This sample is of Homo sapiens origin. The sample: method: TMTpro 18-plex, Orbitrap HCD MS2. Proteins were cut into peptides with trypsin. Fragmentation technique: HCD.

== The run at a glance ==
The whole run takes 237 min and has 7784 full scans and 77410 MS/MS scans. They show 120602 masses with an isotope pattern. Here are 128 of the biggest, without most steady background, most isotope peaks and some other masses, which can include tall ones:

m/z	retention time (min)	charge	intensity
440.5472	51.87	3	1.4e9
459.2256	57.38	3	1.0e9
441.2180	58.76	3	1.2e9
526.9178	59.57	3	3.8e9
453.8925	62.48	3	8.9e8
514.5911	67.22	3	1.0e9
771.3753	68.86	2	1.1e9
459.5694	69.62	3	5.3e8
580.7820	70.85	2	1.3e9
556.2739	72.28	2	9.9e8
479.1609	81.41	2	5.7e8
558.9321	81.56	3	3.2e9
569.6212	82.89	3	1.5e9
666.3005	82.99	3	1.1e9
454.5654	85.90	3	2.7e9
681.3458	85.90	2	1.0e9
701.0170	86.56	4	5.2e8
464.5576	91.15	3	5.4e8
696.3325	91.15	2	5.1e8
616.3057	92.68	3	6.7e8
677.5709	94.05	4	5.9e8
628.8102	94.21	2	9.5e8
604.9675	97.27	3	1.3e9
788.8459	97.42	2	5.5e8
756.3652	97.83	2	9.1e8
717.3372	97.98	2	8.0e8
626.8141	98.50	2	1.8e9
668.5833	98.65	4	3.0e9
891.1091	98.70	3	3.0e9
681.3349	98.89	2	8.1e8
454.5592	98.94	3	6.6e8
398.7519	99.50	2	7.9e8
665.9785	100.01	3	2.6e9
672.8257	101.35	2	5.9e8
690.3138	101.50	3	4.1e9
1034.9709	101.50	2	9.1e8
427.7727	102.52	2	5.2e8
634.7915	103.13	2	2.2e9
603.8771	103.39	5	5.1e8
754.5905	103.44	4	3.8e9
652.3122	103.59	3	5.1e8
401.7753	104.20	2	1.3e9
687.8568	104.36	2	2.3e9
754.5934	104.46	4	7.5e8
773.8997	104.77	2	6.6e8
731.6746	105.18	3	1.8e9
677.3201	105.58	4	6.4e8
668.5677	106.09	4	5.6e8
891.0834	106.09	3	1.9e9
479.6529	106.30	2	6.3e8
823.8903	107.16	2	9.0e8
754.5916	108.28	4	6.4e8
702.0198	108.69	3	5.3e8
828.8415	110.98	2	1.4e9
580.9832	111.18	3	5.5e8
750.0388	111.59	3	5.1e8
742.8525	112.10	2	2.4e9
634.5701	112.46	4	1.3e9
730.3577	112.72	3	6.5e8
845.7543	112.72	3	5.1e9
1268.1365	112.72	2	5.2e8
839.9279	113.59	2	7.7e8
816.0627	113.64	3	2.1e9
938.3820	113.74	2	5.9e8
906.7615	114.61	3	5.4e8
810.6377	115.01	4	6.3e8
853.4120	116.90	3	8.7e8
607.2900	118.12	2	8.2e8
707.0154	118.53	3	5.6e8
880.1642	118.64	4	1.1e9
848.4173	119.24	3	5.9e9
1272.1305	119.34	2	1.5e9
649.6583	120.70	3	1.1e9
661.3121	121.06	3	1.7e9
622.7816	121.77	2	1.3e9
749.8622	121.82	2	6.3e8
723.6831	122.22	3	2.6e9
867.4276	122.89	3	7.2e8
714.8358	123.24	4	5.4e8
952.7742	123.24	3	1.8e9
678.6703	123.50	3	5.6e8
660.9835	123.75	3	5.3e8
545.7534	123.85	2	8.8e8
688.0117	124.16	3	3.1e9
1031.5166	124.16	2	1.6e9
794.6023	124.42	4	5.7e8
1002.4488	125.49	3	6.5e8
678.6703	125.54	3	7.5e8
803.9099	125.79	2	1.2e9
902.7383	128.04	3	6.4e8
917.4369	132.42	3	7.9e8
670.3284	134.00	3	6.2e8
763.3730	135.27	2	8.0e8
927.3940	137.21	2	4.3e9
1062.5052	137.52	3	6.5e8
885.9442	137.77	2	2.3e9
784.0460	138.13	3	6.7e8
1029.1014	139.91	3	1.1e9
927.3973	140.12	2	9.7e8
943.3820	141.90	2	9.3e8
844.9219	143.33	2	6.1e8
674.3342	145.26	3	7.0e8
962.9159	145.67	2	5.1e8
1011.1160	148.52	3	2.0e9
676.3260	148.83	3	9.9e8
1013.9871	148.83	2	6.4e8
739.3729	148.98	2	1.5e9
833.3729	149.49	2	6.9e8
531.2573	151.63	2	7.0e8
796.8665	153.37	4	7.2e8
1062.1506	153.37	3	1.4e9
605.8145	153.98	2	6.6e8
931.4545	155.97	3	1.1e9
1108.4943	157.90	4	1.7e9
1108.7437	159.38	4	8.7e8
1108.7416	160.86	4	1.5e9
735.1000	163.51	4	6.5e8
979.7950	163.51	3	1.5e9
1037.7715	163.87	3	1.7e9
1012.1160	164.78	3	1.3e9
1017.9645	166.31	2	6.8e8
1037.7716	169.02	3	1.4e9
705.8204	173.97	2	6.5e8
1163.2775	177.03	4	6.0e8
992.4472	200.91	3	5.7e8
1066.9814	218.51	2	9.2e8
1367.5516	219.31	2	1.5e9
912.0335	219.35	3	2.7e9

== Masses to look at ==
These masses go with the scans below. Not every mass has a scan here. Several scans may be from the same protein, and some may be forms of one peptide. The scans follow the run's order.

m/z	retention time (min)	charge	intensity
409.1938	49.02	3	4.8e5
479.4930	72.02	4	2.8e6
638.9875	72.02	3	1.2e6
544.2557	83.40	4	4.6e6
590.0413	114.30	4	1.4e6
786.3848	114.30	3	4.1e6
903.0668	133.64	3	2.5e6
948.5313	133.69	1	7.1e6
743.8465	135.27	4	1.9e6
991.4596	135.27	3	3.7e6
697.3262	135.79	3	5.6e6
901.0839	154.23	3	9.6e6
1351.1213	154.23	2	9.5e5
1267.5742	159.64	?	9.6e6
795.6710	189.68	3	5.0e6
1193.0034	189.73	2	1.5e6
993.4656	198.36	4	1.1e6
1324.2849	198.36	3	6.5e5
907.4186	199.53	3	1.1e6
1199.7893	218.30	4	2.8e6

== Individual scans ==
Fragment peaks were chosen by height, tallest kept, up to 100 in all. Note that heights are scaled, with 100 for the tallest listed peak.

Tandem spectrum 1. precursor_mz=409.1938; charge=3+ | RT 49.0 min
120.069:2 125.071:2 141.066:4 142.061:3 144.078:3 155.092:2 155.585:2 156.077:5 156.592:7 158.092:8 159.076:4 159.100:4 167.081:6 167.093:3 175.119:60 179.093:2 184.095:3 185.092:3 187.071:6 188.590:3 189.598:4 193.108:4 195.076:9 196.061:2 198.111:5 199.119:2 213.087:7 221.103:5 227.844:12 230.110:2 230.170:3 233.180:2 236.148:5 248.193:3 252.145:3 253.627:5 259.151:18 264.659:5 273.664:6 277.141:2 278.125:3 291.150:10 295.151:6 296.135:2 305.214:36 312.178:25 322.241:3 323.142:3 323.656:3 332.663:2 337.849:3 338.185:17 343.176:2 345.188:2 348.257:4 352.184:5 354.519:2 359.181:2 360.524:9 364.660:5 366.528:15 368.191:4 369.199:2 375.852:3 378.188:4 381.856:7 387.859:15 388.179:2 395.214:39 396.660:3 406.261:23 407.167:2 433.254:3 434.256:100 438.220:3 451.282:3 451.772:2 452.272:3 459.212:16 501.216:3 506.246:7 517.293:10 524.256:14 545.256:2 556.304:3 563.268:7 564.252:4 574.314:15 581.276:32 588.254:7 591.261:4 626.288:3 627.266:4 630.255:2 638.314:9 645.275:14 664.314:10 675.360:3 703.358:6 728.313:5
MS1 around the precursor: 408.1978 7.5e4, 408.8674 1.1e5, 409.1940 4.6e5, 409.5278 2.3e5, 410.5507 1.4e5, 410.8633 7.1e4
ID: (tmtpro)-EM(ox)GEM(ox)HR
Chance of being right: 99%
Other contenders: none in contention
Protein: Epithelial cell adhesion molecule (EPCAM, P16422)
Fragment assignments:
m/z 434.256: b1
m/z 175.119: y1
m/z 395.214: y3-CH4SO
m/z 305.214: intact tag
m/z 581.276: y5-CH4SO
m/z 312.178: y2
m/z 406.261: a1
m/z 459.212: y3
m/z 387.859: precursor-CH4SO+++
m/z 574.314: b3-CH4SO
m/z 524.256: y4-CH4SO
m/z 645.275: y5
m/z 517.293: b2-CH4SO
m/z 638.314: b3
m/z 158.092: y1-NH3
m/z 156.592: y2++
m/z 588.254: y4
m/z 703.358: b4-CH4SO
m/z 295.151: y2-NH3
m/z 198.111: y3-CH4SO++
m/z 728.313: y6-CH4SO
m/z 364.660: y6-CH4SO++
m/z 627.266: y5-H2O
m/z 323.142: y5++
m/z 396.660: y6++
m/z 230.110: y3++

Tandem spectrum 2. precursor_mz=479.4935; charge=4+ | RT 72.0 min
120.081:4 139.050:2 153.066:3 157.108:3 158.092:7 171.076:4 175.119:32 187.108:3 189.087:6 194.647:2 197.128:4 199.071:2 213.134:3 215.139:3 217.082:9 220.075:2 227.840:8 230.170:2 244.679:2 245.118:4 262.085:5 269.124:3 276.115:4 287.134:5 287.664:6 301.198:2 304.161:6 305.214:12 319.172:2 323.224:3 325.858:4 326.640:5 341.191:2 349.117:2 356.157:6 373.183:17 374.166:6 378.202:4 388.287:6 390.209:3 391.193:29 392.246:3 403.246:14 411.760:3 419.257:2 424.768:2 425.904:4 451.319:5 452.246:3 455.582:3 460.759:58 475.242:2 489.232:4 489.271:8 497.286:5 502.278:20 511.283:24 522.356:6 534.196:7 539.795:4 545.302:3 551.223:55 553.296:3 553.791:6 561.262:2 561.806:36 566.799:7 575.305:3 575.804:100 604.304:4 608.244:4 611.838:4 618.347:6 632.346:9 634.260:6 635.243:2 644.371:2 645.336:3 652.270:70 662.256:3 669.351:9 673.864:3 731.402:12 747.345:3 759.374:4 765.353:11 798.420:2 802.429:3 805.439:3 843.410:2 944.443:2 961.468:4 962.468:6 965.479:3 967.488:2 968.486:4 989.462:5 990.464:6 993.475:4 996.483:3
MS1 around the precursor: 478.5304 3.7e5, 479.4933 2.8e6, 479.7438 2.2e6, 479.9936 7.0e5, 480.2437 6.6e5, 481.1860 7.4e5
ID: RTDK(tmtpro)DTEITC(cam)SER
Chance of being right: 99%
Other contenders: none in contention
Protein: Epithelial cell adhesion molecule (EPCAM, P16422)
Fragment assignments:
m/z 575.804: b7++
m/z 652.270: y5
m/z 460.759: b5++
m/z 551.223: y4
m/z 175.119: y1
m/z 391.193: y3
m/z 511.283: b6++
m/z 502.278: b6-H2O++
m/z 373.183: b3
m/z 403.246: b4++
m/z 305.214: intact tag
m/z 765.353: y6
m/z 632.346: b8++
m/z 217.082: internal TD
m/z 158.092: y1-NH3
m/z 566.799: b7-H2O++
m/z 534.196: y4-NH3
m/z 304.161: y2
m/z 356.157: b3-NH3
m/z 634.260: y5-H2O
m/z 189.087: internal TD-CO
m/z 374.166: y3-NH3
m/z 262.085: internal TC(cam)
m/z 326.640: y5++
m/z 287.134: y2-NH3
m/z 276.115: y4++
m/z 197.128: internal IT-H2O
m/z 673.864: b9-H2O++
m/z 215.139: internal IT
m/z 452.246: b5-NH3++
m/z 455.582: b9+++
m/z 157.108: y1-H2O
m/z 747.345: y6-H2O
m/z 341.191: b6+++
m/z 199.071: internal TD-H2O
m/z 635.243: y5-NH3
m/z 349.117: internal TC(cam)S

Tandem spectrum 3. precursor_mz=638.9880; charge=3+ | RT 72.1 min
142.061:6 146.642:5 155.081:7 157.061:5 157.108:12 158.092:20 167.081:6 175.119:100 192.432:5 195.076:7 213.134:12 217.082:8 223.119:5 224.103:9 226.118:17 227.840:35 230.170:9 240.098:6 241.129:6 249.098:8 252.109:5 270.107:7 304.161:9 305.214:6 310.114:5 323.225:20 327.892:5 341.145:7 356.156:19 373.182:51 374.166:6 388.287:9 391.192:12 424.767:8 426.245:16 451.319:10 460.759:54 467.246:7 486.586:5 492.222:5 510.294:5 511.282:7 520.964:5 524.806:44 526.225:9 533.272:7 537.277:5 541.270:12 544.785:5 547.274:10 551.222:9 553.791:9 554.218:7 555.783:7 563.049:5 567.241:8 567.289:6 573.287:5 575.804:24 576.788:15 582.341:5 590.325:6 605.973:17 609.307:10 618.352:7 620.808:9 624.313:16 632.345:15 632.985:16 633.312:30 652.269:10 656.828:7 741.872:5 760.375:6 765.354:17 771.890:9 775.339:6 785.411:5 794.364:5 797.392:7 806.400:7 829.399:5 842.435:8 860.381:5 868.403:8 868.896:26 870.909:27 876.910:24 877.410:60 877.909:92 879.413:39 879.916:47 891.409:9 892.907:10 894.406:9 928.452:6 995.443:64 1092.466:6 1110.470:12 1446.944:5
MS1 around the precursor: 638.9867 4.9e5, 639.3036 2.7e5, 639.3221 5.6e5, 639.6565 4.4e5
The same neutral mass as scan 2, in a different charge state and at about the same time. Recurring here: that scan's b7++, b8++, y1, y2, y3, y4, y5 and y6.
ID: RTDK(tmtpro)DTEITC(cam)SER
Chance of being right: 99%
Other contenders: none in contention
Protein: Epithelial cell adhesion molecule (EPCAM, P16422)
Fragment assignments:
m/z 175.119: y1
m/z 995.443: y8
m/z 460.759: b5++
m/z 373.182: b3
m/z 633.312: precursor-NH3+++
m/z 575.804: b7++
m/z 158.092: y1-NH3
m/z 356.156: b3-NH3
m/z 765.354: y6
m/z 632.985: precursor-H2O+++
m/z 632.345: b8++
m/z 391.192: y3
m/z 1110.470: y9
m/z 157.108: y1-H2O
m/z 652.269: y5
m/z 771.890: y10++
m/z 551.222: y4
m/z 304.161: y2
m/z 217.082: internal TD
m/z 806.400: b11++
m/z 511.282: b6++
m/z 797.392: b11-H2O++
m/z 567.289: b7-NH3++
m/z 241.129: b2-NH3
m/z 1092.466: y9-H2O
m/z 305.214: intact tag
m/z 374.166: y3-NH3
m/z 829.399: y11++

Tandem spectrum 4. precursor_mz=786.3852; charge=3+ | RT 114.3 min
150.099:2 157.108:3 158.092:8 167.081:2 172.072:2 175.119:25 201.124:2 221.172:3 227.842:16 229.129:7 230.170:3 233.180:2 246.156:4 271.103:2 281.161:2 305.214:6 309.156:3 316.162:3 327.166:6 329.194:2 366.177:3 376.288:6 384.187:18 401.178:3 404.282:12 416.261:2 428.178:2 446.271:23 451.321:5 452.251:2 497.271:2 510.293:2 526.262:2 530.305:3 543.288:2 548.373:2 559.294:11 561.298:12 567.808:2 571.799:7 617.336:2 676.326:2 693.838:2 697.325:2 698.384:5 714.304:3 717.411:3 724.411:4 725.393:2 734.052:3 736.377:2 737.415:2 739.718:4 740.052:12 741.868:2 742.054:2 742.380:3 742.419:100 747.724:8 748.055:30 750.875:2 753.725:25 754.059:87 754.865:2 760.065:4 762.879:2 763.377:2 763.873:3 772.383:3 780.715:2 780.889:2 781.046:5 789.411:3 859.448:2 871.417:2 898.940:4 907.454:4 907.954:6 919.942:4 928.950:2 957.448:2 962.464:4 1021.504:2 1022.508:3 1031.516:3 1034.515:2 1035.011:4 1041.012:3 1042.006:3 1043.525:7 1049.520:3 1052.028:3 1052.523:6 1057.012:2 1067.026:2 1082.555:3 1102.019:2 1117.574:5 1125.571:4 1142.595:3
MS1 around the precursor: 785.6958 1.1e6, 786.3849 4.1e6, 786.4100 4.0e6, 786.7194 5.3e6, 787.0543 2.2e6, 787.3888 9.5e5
ID: (tmtpro)-VPTDREDS(ph)QRIDDLSAR
Chance of being right: 99%
Other contenders: none in contention
Protein: Semaphorin-4D (SEMA4D, Q92854)
Fragment assignments:
m/z 175.119: y1
m/z 753.725: precursor-H3PO4+++
m/z 446.271: y4
m/z 561.298: y5
m/z 404.282: b1
m/z 559.294: b7++
m/z 158.092: y1-NH3
m/z 571.799: y10-H3PO4++
m/z 229.129: y2-NH3
m/z 305.214: intact tag
m/z 907.954: b13-H3PO4++ M+1
m/z 376.288: a1
m/z 1117.574: b7
m/z 781.046: precursor-NH3+++ M+1
m/z 907.454: b13-H3PO4++
m/z 246.156: y2
m/z 157.108: y1-H2O
m/z 772.383: y7-NH3
m/z 789.411: y7
m/z 1142.595: y10-H3PO4
m/z 717.411: b4
m/z 316.162: y3-NH3
m/z 714.304: internal PTDRED
m/z 401.178: internal DRE
m/z 780.715: precursor-NH3+++
m/z 676.326: y6
m/z 543.288: y5-H2O
m/z 693.838: y12-H3PO4++

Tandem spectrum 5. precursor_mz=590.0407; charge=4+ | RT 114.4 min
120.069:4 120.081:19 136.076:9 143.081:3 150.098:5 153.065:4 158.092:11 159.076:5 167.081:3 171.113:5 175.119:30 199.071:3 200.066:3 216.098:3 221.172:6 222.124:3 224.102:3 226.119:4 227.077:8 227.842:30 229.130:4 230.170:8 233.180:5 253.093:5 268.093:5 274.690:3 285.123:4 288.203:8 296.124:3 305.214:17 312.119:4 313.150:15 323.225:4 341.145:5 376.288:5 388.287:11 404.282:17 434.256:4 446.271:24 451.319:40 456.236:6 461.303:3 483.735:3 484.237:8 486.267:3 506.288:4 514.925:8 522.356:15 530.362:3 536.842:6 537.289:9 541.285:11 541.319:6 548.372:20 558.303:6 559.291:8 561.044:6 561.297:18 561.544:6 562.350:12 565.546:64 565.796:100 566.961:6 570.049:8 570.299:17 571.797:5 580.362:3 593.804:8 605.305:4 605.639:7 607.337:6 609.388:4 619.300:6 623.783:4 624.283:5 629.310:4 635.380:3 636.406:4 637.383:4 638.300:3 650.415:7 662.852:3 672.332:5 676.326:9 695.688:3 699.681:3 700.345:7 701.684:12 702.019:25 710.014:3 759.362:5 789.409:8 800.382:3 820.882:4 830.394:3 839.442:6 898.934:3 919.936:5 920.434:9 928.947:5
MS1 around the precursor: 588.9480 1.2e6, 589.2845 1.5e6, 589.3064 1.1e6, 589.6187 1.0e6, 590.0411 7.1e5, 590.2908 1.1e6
Same neutral mass as scan 4, at another charge and at about the same time. Shared peaks include scan 4's b1, b7++, y1, y4, y5, y6 and y7.
ID: (tmtpro)-VPTDREDS(ph)QRIDDLSAR
Chance of being right: 99%
Other contenders: none in contention
Protein: Semaphorin-4D (SEMA4D, Q92854)
Fragment assignments:
m/z 565.796: precursor-H3PO4++++ M+1
m/z 565.546: precursor-H3PO4++++
m/z 175.119: y1
m/z 446.271: y4
m/z 561.297: y5
m/z 404.282: b1
m/z 305.214: intact tag
m/z 158.092: y1-NH3
m/z 676.326: y6
m/z 537.289: y9++
m/z 789.409: y7
m/z 559.291: b7++
m/z 593.804: b8-H3PO4++
m/z 376.288: a1
m/z 571.797: y10-H3PO4++
m/z 629.310: y11-H3PO4++
m/z 229.130: y2-NH3
m/z 898.934: b12++

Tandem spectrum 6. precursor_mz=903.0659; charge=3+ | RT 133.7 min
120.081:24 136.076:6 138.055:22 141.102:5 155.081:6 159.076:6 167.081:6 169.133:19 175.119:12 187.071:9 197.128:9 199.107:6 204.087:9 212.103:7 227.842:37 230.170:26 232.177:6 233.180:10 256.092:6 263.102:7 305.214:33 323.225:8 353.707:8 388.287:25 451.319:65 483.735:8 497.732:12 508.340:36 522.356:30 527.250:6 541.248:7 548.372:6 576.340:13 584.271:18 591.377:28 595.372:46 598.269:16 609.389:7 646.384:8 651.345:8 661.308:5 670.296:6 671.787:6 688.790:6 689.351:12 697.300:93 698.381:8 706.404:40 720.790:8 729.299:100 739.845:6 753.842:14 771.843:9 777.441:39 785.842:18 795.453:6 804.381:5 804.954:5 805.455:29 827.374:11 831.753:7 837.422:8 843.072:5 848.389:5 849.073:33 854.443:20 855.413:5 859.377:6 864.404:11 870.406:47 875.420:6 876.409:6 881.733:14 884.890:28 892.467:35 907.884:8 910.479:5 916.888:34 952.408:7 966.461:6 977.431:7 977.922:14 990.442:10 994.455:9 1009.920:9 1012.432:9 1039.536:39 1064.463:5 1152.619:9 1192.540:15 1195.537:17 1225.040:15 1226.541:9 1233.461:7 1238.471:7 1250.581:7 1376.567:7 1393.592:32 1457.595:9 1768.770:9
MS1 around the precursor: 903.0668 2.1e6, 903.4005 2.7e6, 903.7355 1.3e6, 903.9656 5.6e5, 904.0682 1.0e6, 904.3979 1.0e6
ID: (tmtpro)-RDC(cam)EESNM(ox)DIFDADS(ph)AK(tmtpro)
Chance of being right: 99%
Other contenders: none in contention
Protein: Nuclear factor of activated T-cells 5 (NFAT5, O94916)
Fragment assignments:
m/z 729.299: b9++
m/z 451.319: y1
m/z 870.406: precursor-H3PO4+++
m/z 706.404: y4-H3PO4
m/z 777.441: y5-H3PO4
m/z 1039.536: y7-H3PO4
m/z 892.467: y6-H3PO4
m/z 916.888: b12++
m/z 305.214: intact tag
m/z 1393.592: b9-CH4SO
m/z 522.356: y2
m/z 591.377: y3-H3PO4
m/z 120.081: Imm-F
m/z 785.842: b10++
m/z 1195.537: b7
m/z 598.269: b7++
m/z 881.733: precursor-CH4SO+++
m/z 576.340: b2
m/z 497.732: b5++
m/z 689.351: y3
m/z 990.442: y6
m/z 1768.770: b12-CH4SO
m/z 187.071: internal DA
m/z 1457.595: b9
m/z 994.455: b5
m/z 1152.619: y8-H3PO4
m/z 1009.920: b14++
m/z 353.707: y4-H3PO4++
m/z 720.790: b9-NH3++
m/z 907.884: b12-H2O++
m/z 952.408: b13++
m/z 977.431: b5-NH3
m/z 541.248: b6++
m/z 263.102: internal FD
m/z 966.461: a5
m/z 859.377: b11++
m/z 875.420: y5
m/z 159.076: internal DA-CO
m/z 671.787: b8++
m/z 848.389: b4-NH3
m/z 1064.463: b6-NH3
m/z 804.381: y4

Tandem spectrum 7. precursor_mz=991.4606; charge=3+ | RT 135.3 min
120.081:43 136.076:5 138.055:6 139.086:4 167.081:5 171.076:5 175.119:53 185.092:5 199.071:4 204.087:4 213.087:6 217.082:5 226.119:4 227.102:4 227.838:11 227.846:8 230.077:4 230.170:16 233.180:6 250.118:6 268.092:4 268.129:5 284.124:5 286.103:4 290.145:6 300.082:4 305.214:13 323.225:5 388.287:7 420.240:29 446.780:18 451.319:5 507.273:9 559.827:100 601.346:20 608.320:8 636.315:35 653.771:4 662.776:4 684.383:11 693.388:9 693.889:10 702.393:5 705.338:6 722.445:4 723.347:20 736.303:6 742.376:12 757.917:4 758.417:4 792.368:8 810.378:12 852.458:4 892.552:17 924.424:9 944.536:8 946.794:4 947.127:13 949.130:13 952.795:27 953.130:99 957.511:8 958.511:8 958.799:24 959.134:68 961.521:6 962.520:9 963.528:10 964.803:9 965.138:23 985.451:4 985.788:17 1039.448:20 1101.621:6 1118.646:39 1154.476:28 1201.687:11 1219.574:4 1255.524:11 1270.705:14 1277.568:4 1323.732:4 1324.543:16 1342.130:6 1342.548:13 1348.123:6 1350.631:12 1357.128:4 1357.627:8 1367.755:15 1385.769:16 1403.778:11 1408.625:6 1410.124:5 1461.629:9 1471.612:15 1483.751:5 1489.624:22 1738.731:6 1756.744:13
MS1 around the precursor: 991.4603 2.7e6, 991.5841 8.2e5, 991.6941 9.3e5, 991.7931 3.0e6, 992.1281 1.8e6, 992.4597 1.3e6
ID: (tmtpro)-DSESSNDDTSFPST(ph)PEGIK(tmtpro)DR
Chance of being right: 99%
Other contenders: none in contention
Protein: Reticulon-4 (RTN4, Q9NQC3)
Fragment assignments:
m/z 559.827: y7++
m/z 959.134: precursor-H3PO4+++ M+1
m/z 175.119: y1
m/z 120.081: Imm-F
m/z 1118.646: y7
m/z 636.315: b3
m/z 420.240: b1
m/z 1154.476: b8
m/z 958.799: precursor-H3PO4+++
m/z 1489.624: b11
m/z 1039.448: b7
m/z 723.347: b4
m/z 601.346: y8-H3PO4++
m/z 446.780: y5++
m/z 985.788: precursor-NH3+++
m/z 892.552: y5
m/z 1385.769: y10-H3PO4
m/z 1324.543: b10-H2O
m/z 1471.612: b11-H2O
m/z 305.214: intact tag
m/z 1342.548: b10
m/z 1756.744: b14-H3PO4
m/z 1350.631: b20-H3PO4++
m/z 742.376: y10++
m/z 810.378: b5
m/z 1255.524: b9
m/z 1201.687: y8-H3PO4
m/z 693.889: y10-H3PO4++ M+1
m/z 924.424: b6
m/z 507.273: b2
m/z 693.388: y10-H3PO4++
m/z 1461.629: a11
m/z 608.320: a3
m/z 792.368: b5-H2O
m/z 944.536: internal PEGIK(tmtpro)D
m/z 705.338: b4-H2O
m/z 290.145: y2
m/z 1101.621: y7-NH3
m/z 284.124: internal PEG
m/z 1483.751: y10
m/z 167.081: internal PS-H2O
m/z 185.092: internal PS
m/z 217.082: internal SE
m/z 722.445: y3
m/z 230.077: internal ND
m/z 985.451: precursor-H2O+++
m/z 227.102: internal PE
m/z 199.071: internal SE-H2O

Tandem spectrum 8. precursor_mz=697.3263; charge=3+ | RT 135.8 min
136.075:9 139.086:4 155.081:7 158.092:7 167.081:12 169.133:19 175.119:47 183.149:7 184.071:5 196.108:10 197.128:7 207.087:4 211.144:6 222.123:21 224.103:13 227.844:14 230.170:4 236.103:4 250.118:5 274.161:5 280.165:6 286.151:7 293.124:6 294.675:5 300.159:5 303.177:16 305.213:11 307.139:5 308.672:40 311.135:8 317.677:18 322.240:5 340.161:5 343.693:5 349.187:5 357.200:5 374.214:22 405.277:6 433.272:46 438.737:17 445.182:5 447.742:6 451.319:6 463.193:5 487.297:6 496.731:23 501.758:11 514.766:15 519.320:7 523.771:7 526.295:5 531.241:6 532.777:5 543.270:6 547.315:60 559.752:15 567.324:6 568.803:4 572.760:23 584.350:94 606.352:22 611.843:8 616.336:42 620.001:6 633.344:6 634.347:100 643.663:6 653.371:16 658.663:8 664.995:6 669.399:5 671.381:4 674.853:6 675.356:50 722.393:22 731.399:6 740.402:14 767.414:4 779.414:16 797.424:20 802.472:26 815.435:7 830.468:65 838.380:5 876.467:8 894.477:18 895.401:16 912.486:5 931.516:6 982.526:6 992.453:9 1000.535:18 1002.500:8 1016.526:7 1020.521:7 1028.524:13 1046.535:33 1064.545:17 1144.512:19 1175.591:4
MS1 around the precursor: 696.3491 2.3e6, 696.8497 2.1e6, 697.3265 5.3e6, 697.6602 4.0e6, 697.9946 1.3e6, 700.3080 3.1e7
ID: (tmtpro)-QNSPVTS(ph)PGSS(ph)PLAQR
Chance of being right: 90%
Other contenders: (tmtpro)-QNSPVTS(ph)PGS(ph)SPLAQR (prob. 5%)
Protein: E3 ubiquitin-protein ligase CBL-B (CBLB, Q13191)
Fragment assignments for the first candidate:
m/z 634.347: b3
m/z 584.350: y5
m/z 830.468: b5
m/z 547.315: b2
m/z 175.119: y1
m/z 433.272: b1
m/z 616.336: b3-H2O
m/z 802.472: a5
m/z 496.731: y9++
m/z 374.214: y3
m/z 606.352: a3
m/z 797.424: y8-H3PO4
m/z 169.133: internal PV-CO
m/z 1000.535: b7-H3PO4
m/z 894.477: y9-H3PO4
m/z 653.371: y6-H3PO4
m/z 303.177: y2
m/z 895.401: y8
m/z 740.402: y7-H3PO4
m/z 305.213: intact tag
m/z 992.453: y9
m/z 155.081: internal PG
m/z 286.151: y2-NH3
m/z 158.092: y1-NH3
m/z 519.320: a2
m/z 197.128: internal PV
m/z 183.149: internal PL-CO
m/z 567.324: y5-NH3
m/z 405.277: a1
m/z 931.516: b6
m/z 531.241: y10-H3PO4++
m/z 487.297: y4
m/z 211.144: internal PL
m/z 447.742: y9-H3PO4++
m/z 731.399: b4
m/z 838.380: y7

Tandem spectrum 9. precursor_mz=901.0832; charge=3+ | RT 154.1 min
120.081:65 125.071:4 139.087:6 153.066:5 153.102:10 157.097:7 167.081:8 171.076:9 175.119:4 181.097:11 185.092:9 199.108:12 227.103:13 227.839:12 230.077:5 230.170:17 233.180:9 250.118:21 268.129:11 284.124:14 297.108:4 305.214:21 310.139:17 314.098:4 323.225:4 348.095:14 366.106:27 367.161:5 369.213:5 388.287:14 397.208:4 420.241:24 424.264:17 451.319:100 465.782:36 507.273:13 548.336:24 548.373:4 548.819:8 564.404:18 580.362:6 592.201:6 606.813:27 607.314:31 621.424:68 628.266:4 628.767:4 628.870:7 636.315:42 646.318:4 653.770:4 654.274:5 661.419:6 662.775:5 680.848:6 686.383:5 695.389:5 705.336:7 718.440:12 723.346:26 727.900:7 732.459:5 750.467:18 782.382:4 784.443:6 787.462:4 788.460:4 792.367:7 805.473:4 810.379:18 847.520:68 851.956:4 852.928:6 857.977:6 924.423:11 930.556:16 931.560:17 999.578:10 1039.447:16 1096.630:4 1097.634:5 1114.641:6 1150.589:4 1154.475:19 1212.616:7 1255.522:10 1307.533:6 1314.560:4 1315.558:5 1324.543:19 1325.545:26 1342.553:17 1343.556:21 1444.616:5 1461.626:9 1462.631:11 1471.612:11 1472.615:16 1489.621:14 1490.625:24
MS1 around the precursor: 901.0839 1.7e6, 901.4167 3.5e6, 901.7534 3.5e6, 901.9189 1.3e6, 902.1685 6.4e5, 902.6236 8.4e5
Against scan 7, the neutral mass is about 271.13 Da lighter. Recurring here: scan 7's b4, b5, b6, b7, b8, b9, b10 and b11. Moved by the same mass, divided by the ion's charge: that scan's y3 to 451.319 (y1 here), y5 to 621.424 (y3 here), y7 to 847.520 (y5 here), y7++ to 424.264 (y5++ here), y10 to 1212.616 (y8 here).
ID: (tmtpro)-DSESSNDDTSFPST(ph)PEGIK(tmtpro)
Chance of being right: 95%
Other contenders: none in contention
Protein: Reticulon-4 (RTN4, Q9NQC3)
Fragment assignments:
m/z 451.319: y1
m/z 621.424: y3
m/z 847.520: y5
m/z 120.081: Imm-F
m/z 636.315: b3
m/z 465.782: y6-H3PO4++
m/z 607.314: y8++ M+1
m/z 606.813: y8++
m/z 366.106: internal PST(ph)
m/z 1325.545: b10-H2O M+1
m/z 723.346: b4
m/z 1490.625: b11 M+1
m/z 420.241: b1
m/z 305.214: intact tag
m/z 1343.556: b10 M+1
m/z 1324.543: b10-H2O
m/z 1154.475: b8
m/z 810.379: b5
m/z 750.467: y4
m/z 564.404: y2
m/z 424.264: y5++
m/z 931.560: y6-H3PO4 M+1
m/z 1342.553: b10
m/z 930.556: y6-H3PO4
m/z 1039.447: b7
m/z 1472.615: b11-H2O M+1
m/z 1489.621: b11
m/z 284.124: internal PEG
m/z 348.095: internal PST(ph)-H2O
m/z 227.103: internal PE
m/z 507.273: b2
m/z 199.108: internal PE-CO
m/z 1471.612: b11-H2O
m/z 1462.631: a11 M+1
m/z 924.423: b6
m/z 1255.522: b9
m/z 185.092: internal PS
m/z 1461.626: a11
m/z 167.081: internal PS-H2O
m/z 705.336: b4-H2O
m/z 157.097: internal PS-CO
m/z 1212.616: y8
m/z 792.367: b5-H2O
m/z 592.201: internal PST(ph)PE
m/z 1114.641: y8-H3PO4
m/z 1315.558: a10 M+1
m/z 732.459: y4-H2O
m/z 230.077: internal ND
m/z 1314.560: a10
m/z 782.382: a5
m/z 397.208: internal PEGI

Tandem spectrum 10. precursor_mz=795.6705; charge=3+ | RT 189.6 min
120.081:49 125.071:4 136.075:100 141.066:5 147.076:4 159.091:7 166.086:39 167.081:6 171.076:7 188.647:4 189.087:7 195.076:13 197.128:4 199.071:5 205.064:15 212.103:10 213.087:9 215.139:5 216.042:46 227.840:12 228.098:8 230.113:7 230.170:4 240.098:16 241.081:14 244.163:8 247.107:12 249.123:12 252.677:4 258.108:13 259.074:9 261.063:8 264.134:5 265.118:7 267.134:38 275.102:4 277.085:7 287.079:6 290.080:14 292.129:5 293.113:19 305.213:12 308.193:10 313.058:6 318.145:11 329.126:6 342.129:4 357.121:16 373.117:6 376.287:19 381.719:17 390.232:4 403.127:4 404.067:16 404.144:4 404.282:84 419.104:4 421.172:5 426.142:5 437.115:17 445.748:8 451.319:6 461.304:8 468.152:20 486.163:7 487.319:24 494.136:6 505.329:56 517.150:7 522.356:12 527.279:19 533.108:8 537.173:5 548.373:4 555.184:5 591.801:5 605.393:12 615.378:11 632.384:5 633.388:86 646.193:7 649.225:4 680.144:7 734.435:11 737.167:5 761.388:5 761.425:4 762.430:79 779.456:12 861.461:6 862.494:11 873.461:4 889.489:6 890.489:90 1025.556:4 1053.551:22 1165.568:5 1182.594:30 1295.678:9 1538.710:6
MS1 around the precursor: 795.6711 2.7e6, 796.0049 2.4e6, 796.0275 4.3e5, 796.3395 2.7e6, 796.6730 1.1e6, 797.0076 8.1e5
ID: (tmtpro)-VTQEQYELY(ph)C(cam)EM(ox)GSTF
Chance of being right: 50%
Other contenders: (tmtpro)-VTQEQYELYC(cam)EM(ox)GS(ph)TF (prob. 45%)
Protein: E3 ubiquitin-protein ligase CBL-B (CBLB, Q13191) (or a close relative)
Fragment assignments for the first candidate:
m/z 136.075: Imm-Y
m/z 890.489: b5
m/z 633.388: b3
m/z 404.282: b1
m/z 762.430: b4
m/z 505.329: b2
m/z 120.081: Imm-F
m/z 216.042: Imm-Y(ph)
m/z 166.086: y1
m/z 267.134: y2
m/z 1182.594: b7
m/z 487.319: b2-H2O
m/z 1053.551: b6
m/z 468.152: internal ELY(ph)-H2O
m/z 293.113: internal YE
m/z 376.287: a1
m/z 437.115: internal C(cam)EM(ox)
m/z 357.121: internal LY(ph)
m/z 404.067: internal Y(ph)C(cam)
m/z 240.098: internal QE-H2O
m/z 205.064: internal M(ox)G
m/z 290.080: internal C(cam)E
m/z 258.108: internal QE
m/z 605.393: a3
m/z 305.213: intact tag
m/z 249.123: y2-H2O
m/z 615.378: b3-H2O
m/z 862.494: a5
m/z 734.435: a4
m/z 212.103: internal TQ-H2O
m/z 259.074: internal EM(ox)-H2O
m/z 1295.678: b8
m/z 533.108: internal Y(ph)C(cam)E
m/z 680.144: internal Y(ph)C(cam)EM(ox)
m/z 171.076: internal ST-H2O
m/z 265.118: internal YE-CO
m/z 486.163: internal ELY(ph)
m/z 517.150: internal LY(ph)C(cam)
m/z 230.113: internal TQ
m/z 646.193: internal ELY(ph)C(cam)
m/z 277.085: internal EM(ox)
m/z 189.087: internal ST
m/z 329.126: internal LY(ph)-CO
m/z 494.136: internal C(cam)EM(ox)G
m/z 1538.710: b9
m/z 1165.568: b7-NH3
m/z 421.172: internal EQY
m/z 264.134: internal QY-CO
m/z 292.129: internal QY
m/z 649.225: internal YELY(ph)
m/z 1025.556: a6
m/z 873.461: b5-NH3
m/z 419.104: internal C(cam)EM(ox)-H2O
m/z 275.102: internal YE-H2O

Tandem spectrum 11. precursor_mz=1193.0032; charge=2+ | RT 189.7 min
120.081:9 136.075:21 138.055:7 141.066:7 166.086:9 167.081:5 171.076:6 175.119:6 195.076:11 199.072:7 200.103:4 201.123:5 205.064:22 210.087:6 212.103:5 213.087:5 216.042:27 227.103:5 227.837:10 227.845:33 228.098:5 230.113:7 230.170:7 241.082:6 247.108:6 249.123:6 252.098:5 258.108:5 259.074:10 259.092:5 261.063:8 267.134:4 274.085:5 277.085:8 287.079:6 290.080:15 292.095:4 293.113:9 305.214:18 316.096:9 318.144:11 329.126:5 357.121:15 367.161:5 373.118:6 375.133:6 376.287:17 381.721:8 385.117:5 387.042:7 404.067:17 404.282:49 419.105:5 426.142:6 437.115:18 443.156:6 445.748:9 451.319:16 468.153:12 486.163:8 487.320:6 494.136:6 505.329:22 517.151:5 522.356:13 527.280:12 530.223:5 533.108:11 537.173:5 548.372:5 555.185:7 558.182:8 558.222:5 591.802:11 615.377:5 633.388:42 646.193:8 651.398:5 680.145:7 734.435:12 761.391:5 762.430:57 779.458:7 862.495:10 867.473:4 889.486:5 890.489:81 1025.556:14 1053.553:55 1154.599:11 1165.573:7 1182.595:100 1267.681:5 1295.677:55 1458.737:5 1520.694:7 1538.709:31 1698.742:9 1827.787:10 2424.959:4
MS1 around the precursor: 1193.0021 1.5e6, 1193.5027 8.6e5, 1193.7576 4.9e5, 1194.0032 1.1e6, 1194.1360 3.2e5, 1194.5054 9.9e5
ID: (tmtpro)-VTQEQYELY(ph)C(cam)EM(ox)GSTF
Chance of being right: 99%
Other contenders: none in contention
Protein: E3 ubiquitin-protein ligase CBL-B (CBLB, Q13191) (or a close relative)
Fragment assignments:
m/z 1182.595: b7
m/z 890.489: b5
m/z 762.430: b4
m/z 1295.677: b8
m/z 1053.553: b6
m/z 404.282: b1
m/z 633.388: b3
m/z 1538.709: b9
m/z 216.042: Imm-Y(ph)
m/z 205.064: internal M(ox)G
m/z 505.329: b2
m/z 136.075: Imm-Y
m/z 305.214: intact tag
m/z 437.115: internal C(cam)EM(ox)
m/z 404.067: internal Y(ph)C(cam)
m/z 376.287: a1
m/z 290.080: internal C(cam)E
m/z 357.121: internal LY(ph)
m/z 1025.556: a6
m/z 468.153: internal ELY(ph)-H2O
m/z 734.435: a4
m/z 1154.599: a7
m/z 533.108: internal Y(ph)C(cam)E
m/z 862.495: a5
m/z 259.074: internal EM(ox)-H2O
m/z 1827.787: b11
m/z 120.081: Imm-F
m/z 293.113: internal YE
m/z 166.086: y1
m/z 1698.742: b10
m/z 646.193: internal ELY(ph)C(cam)
m/z 277.085: internal EM(ox)
m/z 486.163: internal ELY(ph)
m/z 680.145: internal Y(ph)C(cam)EM(ox)
m/z 1520.694: b9-H2O
m/z 1165.573: b7-NH3
m/z 230.113: internal TQ
m/z 249.123: y2-H2O
m/z 494.136: internal C(cam)EM(ox)G
m/z 487.320: b2-H2O
m/z 558.222: y5
m/z 1267.681: a8
m/z 258.108: internal QE
m/z 615.377: b3-H2O
m/z 212.103: internal TQ-H2O
m/z 274.085: internal M(ox)GS-H2O
m/z 419.105: internal C(cam)EM(ox)-H2O
m/z 517.151: internal LY(ph)C(cam)
m/z 329.126: internal LY(ph)-CO
m/z 292.095: internal M(ox)GS
m/z 267.134: y2

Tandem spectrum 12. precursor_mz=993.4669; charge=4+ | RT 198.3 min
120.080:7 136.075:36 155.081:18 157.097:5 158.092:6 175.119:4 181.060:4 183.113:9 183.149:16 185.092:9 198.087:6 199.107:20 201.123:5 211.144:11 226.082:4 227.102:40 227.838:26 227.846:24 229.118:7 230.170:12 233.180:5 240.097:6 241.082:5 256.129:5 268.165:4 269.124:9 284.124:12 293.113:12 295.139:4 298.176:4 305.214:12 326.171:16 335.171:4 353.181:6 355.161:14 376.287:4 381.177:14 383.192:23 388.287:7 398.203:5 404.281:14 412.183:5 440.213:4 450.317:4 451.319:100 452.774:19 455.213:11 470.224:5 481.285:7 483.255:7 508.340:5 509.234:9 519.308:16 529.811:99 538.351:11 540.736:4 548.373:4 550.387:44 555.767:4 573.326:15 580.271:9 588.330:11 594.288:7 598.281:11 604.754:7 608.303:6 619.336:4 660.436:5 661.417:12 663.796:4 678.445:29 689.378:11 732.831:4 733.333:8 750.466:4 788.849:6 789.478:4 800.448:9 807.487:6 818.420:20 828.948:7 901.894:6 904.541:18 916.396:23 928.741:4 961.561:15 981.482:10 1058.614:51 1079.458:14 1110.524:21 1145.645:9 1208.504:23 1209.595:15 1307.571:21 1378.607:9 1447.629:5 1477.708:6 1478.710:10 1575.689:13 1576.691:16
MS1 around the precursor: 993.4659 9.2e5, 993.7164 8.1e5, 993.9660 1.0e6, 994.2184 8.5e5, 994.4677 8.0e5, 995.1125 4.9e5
ID: (tmtpro)-VDS(ph)TEYEVAS(ph)QPEVETSPLGDGASPGPEQVK(tmtpro)
Chance of being right: 35%
Other contenders: (tmtpro)-VDS(ph)TEYEVASQPEVETS(ph)PLGDGASPGPEQVK(tmtpro) (prob. 35%); (tmtpro)-VDST(ph)EYEVAS(ph)QPEVETSPLGDGASPGPEQVK(tmtpro) (prob. 10%); (tmtpro)-VDST(ph)EYEVASQPEVETS(ph)PLGDGASPGPEQVK(tmtpro) (prob. 10%)
Protein: Y+L amino acid transporter 1 (SLC7A7, Q9UM01)
Fragment assignments for the first candidate:
m/z 451.319: y1
m/z 529.811: y7++
m/z 1058.614: y7
m/z 550.387: y2
m/z 227.102: internal PE
m/z 136.075: Imm-Y
m/z 678.445: y3
m/z 916.396: b5
m/z 383.192: internal PLGD
m/z 1208.504: b7
m/z 1307.571: b8
m/z 1110.524: b7-H3PO4
m/z 199.107: internal PE-CO
m/z 818.420: b5-H3PO4
m/z 452.774: y5++
m/z 904.541: y5
m/z 155.081: internal PG
m/z 1576.691: b11-H3PO4 M+1
m/z 183.149: internal PL-CO
m/z 326.171: internal PEV
m/z 519.308: b2
m/z 573.326: y8++
m/z 1209.595: b8-H3PO4
m/z 961.561: y6
m/z 404.281: b1
m/z 381.177: internal PGPE
m/z 1079.458: b6
m/z 355.161: internal QPE
m/z 1575.689: b11-H3PO4
m/z 305.214: intact tag
m/z 661.417: y3-NH3
m/z 293.113: internal EY
m/z 284.124: internal GPE
m/z 455.213: internal PEVE
m/z 588.330: b3-H3PO4
m/z 211.144: internal PL
m/z 689.378: b4-H3PO4
m/z 981.482: b6-H3PO4
m/z 185.092: internal SP
m/z 1378.607: b9
m/z 1145.645: y8
m/z 509.234: internal PGPEQ
m/z 229.118: internal EV
m/z 481.285: y6++
m/z 608.303: internal PGPEQV
m/z 807.487: y4
m/z 201.123: internal EV-CO
m/z 1447.629: b10-H3PO4
m/z 256.129: internal ASP
m/z 157.097: internal SP-CO
m/z 660.436: y3-H2O
m/z 412.183: internal GPEQ
m/z 298.176: internal SPL
m/z 789.478: y4-H2O
m/z 268.165: internal PLG
m/z 440.213: internal PLGDG
m/z 376.287: a1

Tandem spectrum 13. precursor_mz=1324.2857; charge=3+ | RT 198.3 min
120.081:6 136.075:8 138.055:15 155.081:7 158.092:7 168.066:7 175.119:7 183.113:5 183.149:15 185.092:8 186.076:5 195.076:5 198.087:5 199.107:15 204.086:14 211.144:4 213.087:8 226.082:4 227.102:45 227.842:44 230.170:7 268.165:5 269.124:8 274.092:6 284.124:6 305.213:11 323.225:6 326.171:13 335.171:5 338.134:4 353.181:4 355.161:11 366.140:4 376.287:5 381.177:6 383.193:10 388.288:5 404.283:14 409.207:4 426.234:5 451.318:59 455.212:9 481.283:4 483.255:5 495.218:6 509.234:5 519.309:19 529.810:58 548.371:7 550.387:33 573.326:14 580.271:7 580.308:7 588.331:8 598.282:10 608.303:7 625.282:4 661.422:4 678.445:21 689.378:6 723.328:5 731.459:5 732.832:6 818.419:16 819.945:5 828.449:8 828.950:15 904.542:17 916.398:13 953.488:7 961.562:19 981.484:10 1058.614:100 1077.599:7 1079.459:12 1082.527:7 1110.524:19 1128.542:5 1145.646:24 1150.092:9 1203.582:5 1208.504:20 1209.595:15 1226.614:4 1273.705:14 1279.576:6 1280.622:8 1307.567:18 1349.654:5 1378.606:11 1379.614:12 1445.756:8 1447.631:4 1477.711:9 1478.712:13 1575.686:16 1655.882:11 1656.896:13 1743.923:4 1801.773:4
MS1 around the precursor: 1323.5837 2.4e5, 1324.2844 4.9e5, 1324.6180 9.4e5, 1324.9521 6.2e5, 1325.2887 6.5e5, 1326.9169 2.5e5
ID: (tmtpro)-VDS(ph)TEYEVAS(ph)QPEVETSPLGDGASPGPEQVK(tmtpro)
Chance of being right: 60%
Other contenders: (tmtpro)-VDS(ph)TEYEVASQPEVETS(ph)PLGDGASPGPEQVK(tmtpro) (prob. 20%); (tmtpro)-VDST(ph)EYEVAS(ph)QPEVETSPLGDGASPGPEQVK(tmtpro) (prob. 15%)
Protein: Y+L amino acid transporter 1 (SLC7A7, Q9UM01)
Fragment assignments for the first candidate:
m/z 1058.614: y7
m/z 451.318: y1
m/z 529.810: y7++
m/z 227.102: internal PE
m/z 550.387: y2
m/z 1145.646: y8
m/z 678.445: y3
m/z 1208.504: b7
m/z 961.562: y6
m/z 519.309: b2
m/z 1110.524: b7-H3PO4
m/z 1307.567: b8
m/z 904.542: y5
m/z 1575.686: b11-H3PO4
m/z 818.419: b5-H3PO4
m/z 199.107: internal PE-CO
m/z 183.149: internal PL-CO
m/z 1209.595: b8-H3PO4
m/z 828.950: y14++ M+1
m/z 573.326: y8++
m/z 1273.705: y10
m/z 404.283: b1
m/z 916.398: b5
m/z 326.171: internal PEV
m/z 1656.896: y14 M+1
m/z 1079.459: b6
m/z 1379.614: b9 M+1
m/z 1655.882: y14
m/z 305.213: intact tag
m/z 355.161: internal QPE
m/z 1378.606: b9
m/z 981.484: b6-H3PO4
m/z 383.193: internal PLGD
m/z 455.212: internal PEVE
m/z 828.449: y14++
m/z 588.331: b3-H3PO4
m/z 136.075: Imm-Y
m/z 1445.756: y12
m/z 185.092: internal SP
m/z 1280.622: b9-H3PO4
m/z 155.081: internal PG
m/z 608.303: internal PGPEQV
m/z 1279.576: a8
m/z 381.177: internal PGPE
m/z 284.124: internal GPE
m/z 689.378: b4-H3PO4
m/z 268.165: internal PLG
m/z 376.287: a1
m/z 509.234: internal PGPEQ
m/z 661.422: y3-NH3
m/z 1801.773: b13-H3PO4
m/z 481.283: y6++
m/z 211.144: internal PL
m/z 1447.631: b10-H3PO4

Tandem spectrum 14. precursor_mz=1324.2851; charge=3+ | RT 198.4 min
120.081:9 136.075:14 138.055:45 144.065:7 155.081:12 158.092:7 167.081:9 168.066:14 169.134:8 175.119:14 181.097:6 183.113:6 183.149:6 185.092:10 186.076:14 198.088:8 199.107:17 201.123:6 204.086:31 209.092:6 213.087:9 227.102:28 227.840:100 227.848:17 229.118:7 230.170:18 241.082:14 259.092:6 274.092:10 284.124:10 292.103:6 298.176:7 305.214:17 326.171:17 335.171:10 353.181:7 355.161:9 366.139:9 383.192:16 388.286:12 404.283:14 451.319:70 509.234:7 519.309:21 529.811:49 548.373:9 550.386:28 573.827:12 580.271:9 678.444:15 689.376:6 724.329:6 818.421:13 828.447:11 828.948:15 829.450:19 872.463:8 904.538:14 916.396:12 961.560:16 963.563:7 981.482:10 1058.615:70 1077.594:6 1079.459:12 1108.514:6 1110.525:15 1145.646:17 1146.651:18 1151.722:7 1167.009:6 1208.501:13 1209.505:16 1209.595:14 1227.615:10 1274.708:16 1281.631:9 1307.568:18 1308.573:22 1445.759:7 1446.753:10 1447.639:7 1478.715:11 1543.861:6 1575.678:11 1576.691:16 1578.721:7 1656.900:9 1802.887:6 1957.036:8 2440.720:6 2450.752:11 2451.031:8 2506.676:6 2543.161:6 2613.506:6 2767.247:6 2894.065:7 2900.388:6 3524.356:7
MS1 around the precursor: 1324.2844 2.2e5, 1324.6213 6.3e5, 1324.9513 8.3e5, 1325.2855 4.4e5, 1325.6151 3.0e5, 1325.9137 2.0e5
ID: (tmtpro)-VDS(ph)TEYEVAS(ph)QPEVETSPLGDGASPGPEQVK(tmtpro)
Chance of being right: 40%
Other contenders: (tmtpro)-VDST(ph)EYEVAS(ph)QPEVETSPLGDGASPGPEQVK(tmtpro) (prob. 25%); (tmtpro)-VDS(ph)TEYEVASQPEVETS(ph)PLGDGASPGPEQVK(tmtpro) (prob. 15%); (tmtpro)-VDST(ph)EYEVASQPEVETS(ph)PLGDGASPGPEQVK(tmtpro) (prob. 10%)
Protein: Y+L amino acid transporter 1 (SLC7A7, Q9UM01)
Fragment assignments for the first candidate:
m/z 1058.615: y7
m/z 451.319: y1
m/z 529.811: y7++
m/z 550.386: y2
m/z 1308.573: b8 M+1
m/z 519.309: b2
m/z 829.450: y14++ M+2
m/z 1307.568: b8
m/z 1146.651: y8 M+1
m/z 305.214: intact tag
m/z 1145.646: y8
m/z 326.171: internal PEV
m/z 1209.505: b7 M+1
m/z 383.192: internal PLGD
m/z 961.560: y6
m/z 1576.691: b11-H3PO4 M+1
m/z 828.948: y14++ M+1
m/z 1110.525: b7-H3PO4
m/z 678.444: y3
m/z 1209.595: b8-H3PO4
m/z 904.538: y5
m/z 136.075: Imm-Y
m/z 404.283: b1
m/z 818.421: b5-H3PO4
m/z 1208.501: b7
m/z 1079.459: b6
m/z 916.396: b5
m/z 828.447: y14++
m/z 1575.678: b11-H3PO4
m/z 1446.753: y12 M+1
m/z 284.124: internal GPE
m/z 981.482: b6-H3PO4
m/z 355.161: internal QPE
m/z 1445.759: y12
m/z 509.234: internal PGPEQ
m/z 298.176: internal SPL
m/z 1447.639: b10-H3PO4
m/z 689.376: b4-H3PO4

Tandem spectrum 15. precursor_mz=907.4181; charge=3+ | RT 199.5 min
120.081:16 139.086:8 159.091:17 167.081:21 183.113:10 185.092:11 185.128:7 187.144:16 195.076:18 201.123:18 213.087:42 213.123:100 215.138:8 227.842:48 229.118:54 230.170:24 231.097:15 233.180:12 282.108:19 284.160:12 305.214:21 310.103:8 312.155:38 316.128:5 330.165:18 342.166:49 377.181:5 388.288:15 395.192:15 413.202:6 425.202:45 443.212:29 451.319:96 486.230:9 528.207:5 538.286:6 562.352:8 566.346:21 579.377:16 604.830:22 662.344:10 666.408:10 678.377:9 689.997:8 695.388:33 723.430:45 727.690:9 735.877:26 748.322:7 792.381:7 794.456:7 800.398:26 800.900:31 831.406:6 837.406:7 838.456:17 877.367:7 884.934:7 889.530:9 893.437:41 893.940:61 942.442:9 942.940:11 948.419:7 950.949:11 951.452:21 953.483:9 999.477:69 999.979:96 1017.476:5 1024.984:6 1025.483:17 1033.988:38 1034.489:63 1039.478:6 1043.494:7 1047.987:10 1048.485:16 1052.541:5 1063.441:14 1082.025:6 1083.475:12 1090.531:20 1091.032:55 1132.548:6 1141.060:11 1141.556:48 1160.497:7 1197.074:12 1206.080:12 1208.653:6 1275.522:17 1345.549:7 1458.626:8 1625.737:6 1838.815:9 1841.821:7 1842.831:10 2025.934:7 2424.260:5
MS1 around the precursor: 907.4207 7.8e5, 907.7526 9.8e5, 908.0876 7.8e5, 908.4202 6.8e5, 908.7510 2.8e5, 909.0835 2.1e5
ID: (ac)-AVETLS(ph)PDWEFDRVDDGSQK(tmtpro)
Chance of being right: 99%
Other contenders: none in contention
Protein: WASH complex subunit 4 (WASHC4, Q2M389)
Fragment assignments:
m/z 213.123: b2
m/z 451.319: y1
m/z 999.979: y14++ M+1
m/z 999.477: y14++
m/z 1034.489: y15-H3PO4++ M+1
m/z 893.940: y12++ M+1
m/z 342.166: b3
m/z 425.202: b4-H2O
m/z 723.430: y4
m/z 893.437: y12++
m/z 1033.988: y15-H3PO4++
m/z 312.155: internal VET-H2O
m/z 800.900: y11++ M+1
m/z 443.212: b4
m/z 800.398: y11++
m/z 735.877: y10++
m/z 604.830: y8++
m/z 305.214: intact tag
m/z 951.452: y13++ M+1
m/z 1090.531: y16-H3PO4++
m/z 330.165: internal VET
m/z 159.091: Imm-W
m/z 838.456: y5
m/z 579.377: y2
m/z 120.081: Imm-F
m/z 942.940: y13-NH3++ M+1
m/z 950.949: y13++
m/z 1141.060: y17-H3PO4++
m/z 662.344: y9++
m/z 666.408: y3
m/z 953.483: y6
m/z 486.230: internal DRVD
m/z 942.442: y13-NH3++
m/z 562.352: y2-NH3
m/z 185.128: a2
m/z 538.286: b5-H2O
m/z 1208.653: y8
m/z 528.207: internal PDWE

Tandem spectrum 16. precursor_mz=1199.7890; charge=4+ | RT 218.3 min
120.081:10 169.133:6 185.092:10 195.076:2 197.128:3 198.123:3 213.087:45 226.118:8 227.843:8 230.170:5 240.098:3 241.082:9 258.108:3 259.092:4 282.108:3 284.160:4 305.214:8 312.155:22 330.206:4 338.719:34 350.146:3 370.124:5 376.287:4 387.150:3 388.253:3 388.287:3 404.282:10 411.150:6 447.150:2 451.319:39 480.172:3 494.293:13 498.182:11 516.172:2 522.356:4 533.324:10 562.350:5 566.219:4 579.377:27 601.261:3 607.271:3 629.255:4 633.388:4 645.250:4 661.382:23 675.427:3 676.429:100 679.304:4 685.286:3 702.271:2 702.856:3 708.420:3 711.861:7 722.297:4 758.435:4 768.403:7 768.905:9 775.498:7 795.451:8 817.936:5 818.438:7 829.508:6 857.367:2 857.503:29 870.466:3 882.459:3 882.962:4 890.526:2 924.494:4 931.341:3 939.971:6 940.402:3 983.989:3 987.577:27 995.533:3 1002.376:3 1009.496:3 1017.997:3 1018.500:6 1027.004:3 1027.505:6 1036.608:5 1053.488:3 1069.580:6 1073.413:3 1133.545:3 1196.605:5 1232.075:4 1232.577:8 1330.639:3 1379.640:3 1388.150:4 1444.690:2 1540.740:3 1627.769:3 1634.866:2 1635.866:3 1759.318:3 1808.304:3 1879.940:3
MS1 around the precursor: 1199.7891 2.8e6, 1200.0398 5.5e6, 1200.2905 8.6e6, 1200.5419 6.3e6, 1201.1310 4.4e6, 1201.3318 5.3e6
ID: (tmtpro)-VEQPVPDHSELVEDSS(ph)PDSEPVDLFS(ph)DDS(ph)IPDVPQK(tmtpro)
Chance of being right: 45%
Other contenders: (tmtpro)-VEQPVPDHSELVEDSSPDS(ph)EPVDLFS(ph)DDS(ph)IPDVPQK(tmtpro) (prob. 10%); (tmtpro)-VEQPVPDHSELVEDSS(ph)PDS(ph)EPVDLFS(ph)DDSIPDVPQK(tmtpro) (prob. 10%); (tmtpro)-VEQPVPDHSELVEDS(ph)SPDSEPVDLFS(ph)DDS(ph)IPDVPQK(tmtpro) (prob. 10%)
Protein: Reticulon-4 (RTN4, Q9NQC3), if the peptide is right
Fragment assignments for the first candidate:
m/z 676.429: y3
m/z 213.087: internal PD
m/z 451.319: y1
m/z 338.719: y3++
m/z 857.503: b5
m/z 987.577: y6
m/z 579.377: y2
m/z 661.382: b3
m/z 312.155: internal VPD
m/z 494.293: y6++
m/z 120.081: Imm-F
m/z 533.324: b2
m/z 404.282: b1
m/z 185.092: internal PD-CO
m/z 768.905: b11++ M+1
m/z 305.214: intact tag
m/z 1232.577: b20-H3PO4++ M+1
m/z 226.118: internal QP
m/z 711.861: b10++
m/z 775.498: y4
m/z 818.438: b12++ M+1
m/z 768.403: b11++
m/z 169.133: internal PV-CO
m/z 1018.500: b16-H3PO4++ M+1
m/z 1069.580: b7
m/z 829.508: a5
m/z 939.971: b14++
m/z 562.350: y2-NH3
m/z 817.936: b12++
m/z 566.219: internal PDHSE
m/z 376.287: a1
m/z 1232.075: b20-H3PO4++
m/z 882.962: b13++ M+1
m/z 330.206: y3-NH3++
m/z 758.435: b4
m/z 679.304: internal PDHSEL
m/z 633.388: a3
m/z 258.108: internal EQ
m/z 388.253: y4++
m/z 1017.997: b16-H3PO4++
m/z 197.128: internal PV
m/z 882.459: b13++
m/z 350.146: internal PDH
m/z 240.098: internal EQ-H2O
m/z 702.856: b10-H2O++
m/z 1635.866: b12 M+1
m/z 198.123: internal QP-CO
m/z 890.526: y5
m/z 1634.866: b12

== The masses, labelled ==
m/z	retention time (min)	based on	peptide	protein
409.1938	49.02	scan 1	(tmtpro)-EM(ox)GEM(ox)HR	EPCAM
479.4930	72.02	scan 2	RTDK(tmtpro)DTEITC(cam)SER	EPCAM
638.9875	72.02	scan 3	RTDK(tmtpro)DTEITC(cam)SER	EPCAM
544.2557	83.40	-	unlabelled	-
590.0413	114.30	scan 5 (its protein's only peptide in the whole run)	(tmtpro)-VPTDREDS(ph)QRIDDLSAR	SEMA4D (rests on one peptide)
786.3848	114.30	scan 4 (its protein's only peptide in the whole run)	(tmtpro)-VPTDREDS(ph)QRIDDLSAR	SEMA4D (rests on one peptide)
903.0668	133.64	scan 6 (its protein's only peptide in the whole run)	(tmtpro)-RDC(cam)EESNM(ox)DIFDADS(ph)AK(tmtpro)	NFAT5 (rests on one peptide)
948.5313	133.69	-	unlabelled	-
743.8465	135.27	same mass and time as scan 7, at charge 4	(tmtpro)-DSESSNDDTSFPST(ph)PEGIK(tmtpro)DR	RTN4
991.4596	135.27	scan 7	(tmtpro)-DSESSNDDTSFPST(ph)PEGIK(tmtpro)DR	RTN4
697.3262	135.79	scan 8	(tmtpro)-QNSPVTS(ph)PGSS(ph)PLAQR (site uncertain)	CBLB
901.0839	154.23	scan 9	(tmtpro)-DSESSNDDTSFPST(ph)PEGIK(tmtpro)	RTN4
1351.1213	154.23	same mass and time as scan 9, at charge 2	(tmtpro)-DSESSNDDTSFPST(ph)PEGIK(tmtpro)	RTN4
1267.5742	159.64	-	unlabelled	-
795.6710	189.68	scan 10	(tmtpro)-VTQEQYELY(ph)C(cam)EM(ox)GSTF (site uncertain)	CBLB (or a close relative)
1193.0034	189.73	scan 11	(tmtpro)-VTQEQYELY(ph)C(cam)EM(ox)GSTF	CBLB (or a close relative)
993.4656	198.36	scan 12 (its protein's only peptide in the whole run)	(tmtpro)-VDS(ph)TEYEVAS(ph)QPEVETSPLGDGASPGPEQVK(tmtpro) (site uncertain)	SLC7A7 (rests on one peptide)
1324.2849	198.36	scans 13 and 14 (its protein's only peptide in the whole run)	(tmtpro)-VDS(ph)TEYEVAS(ph)QPEVETSPLGDGASPGPEQVK(tmtpro) (site uncertain)	SLC7A7 (rests on one peptide)
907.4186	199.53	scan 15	(ac)-AVETLS(ph)PDWEFDRVDDGSQK(tmtpro)	WASHC4
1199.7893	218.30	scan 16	(tmtpro)-VEQPVPDHSELVEDSS(ph)PDSEPVDLFS(ph)DDS(ph)IPDVPQK(tmtpro) (only a guess)	RTN4, if the peptide is right

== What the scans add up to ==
- Scans 1, 2 and 3: 2 peptides of Epithelial cell adhesion molecule (EPCAM, P16422). These scans cover residues 126-138 and 304-310 of its 314 residues.
- Scans 7 and 9: 2 peptides of Reticulon-4 (RTN4, Q9NQC3). These scans cover residues 437-457 of its 1192 residues. Scan 16 may belong here too.
- Scans 8, 10 and 11: 2 peptides of E3 ubiquitin-protein ligase CBL-B (CBLB, Q13191). These scans cover residues 355-370 and 474-489 of its 982 residues. 1 of the peptides could also come from a close relative.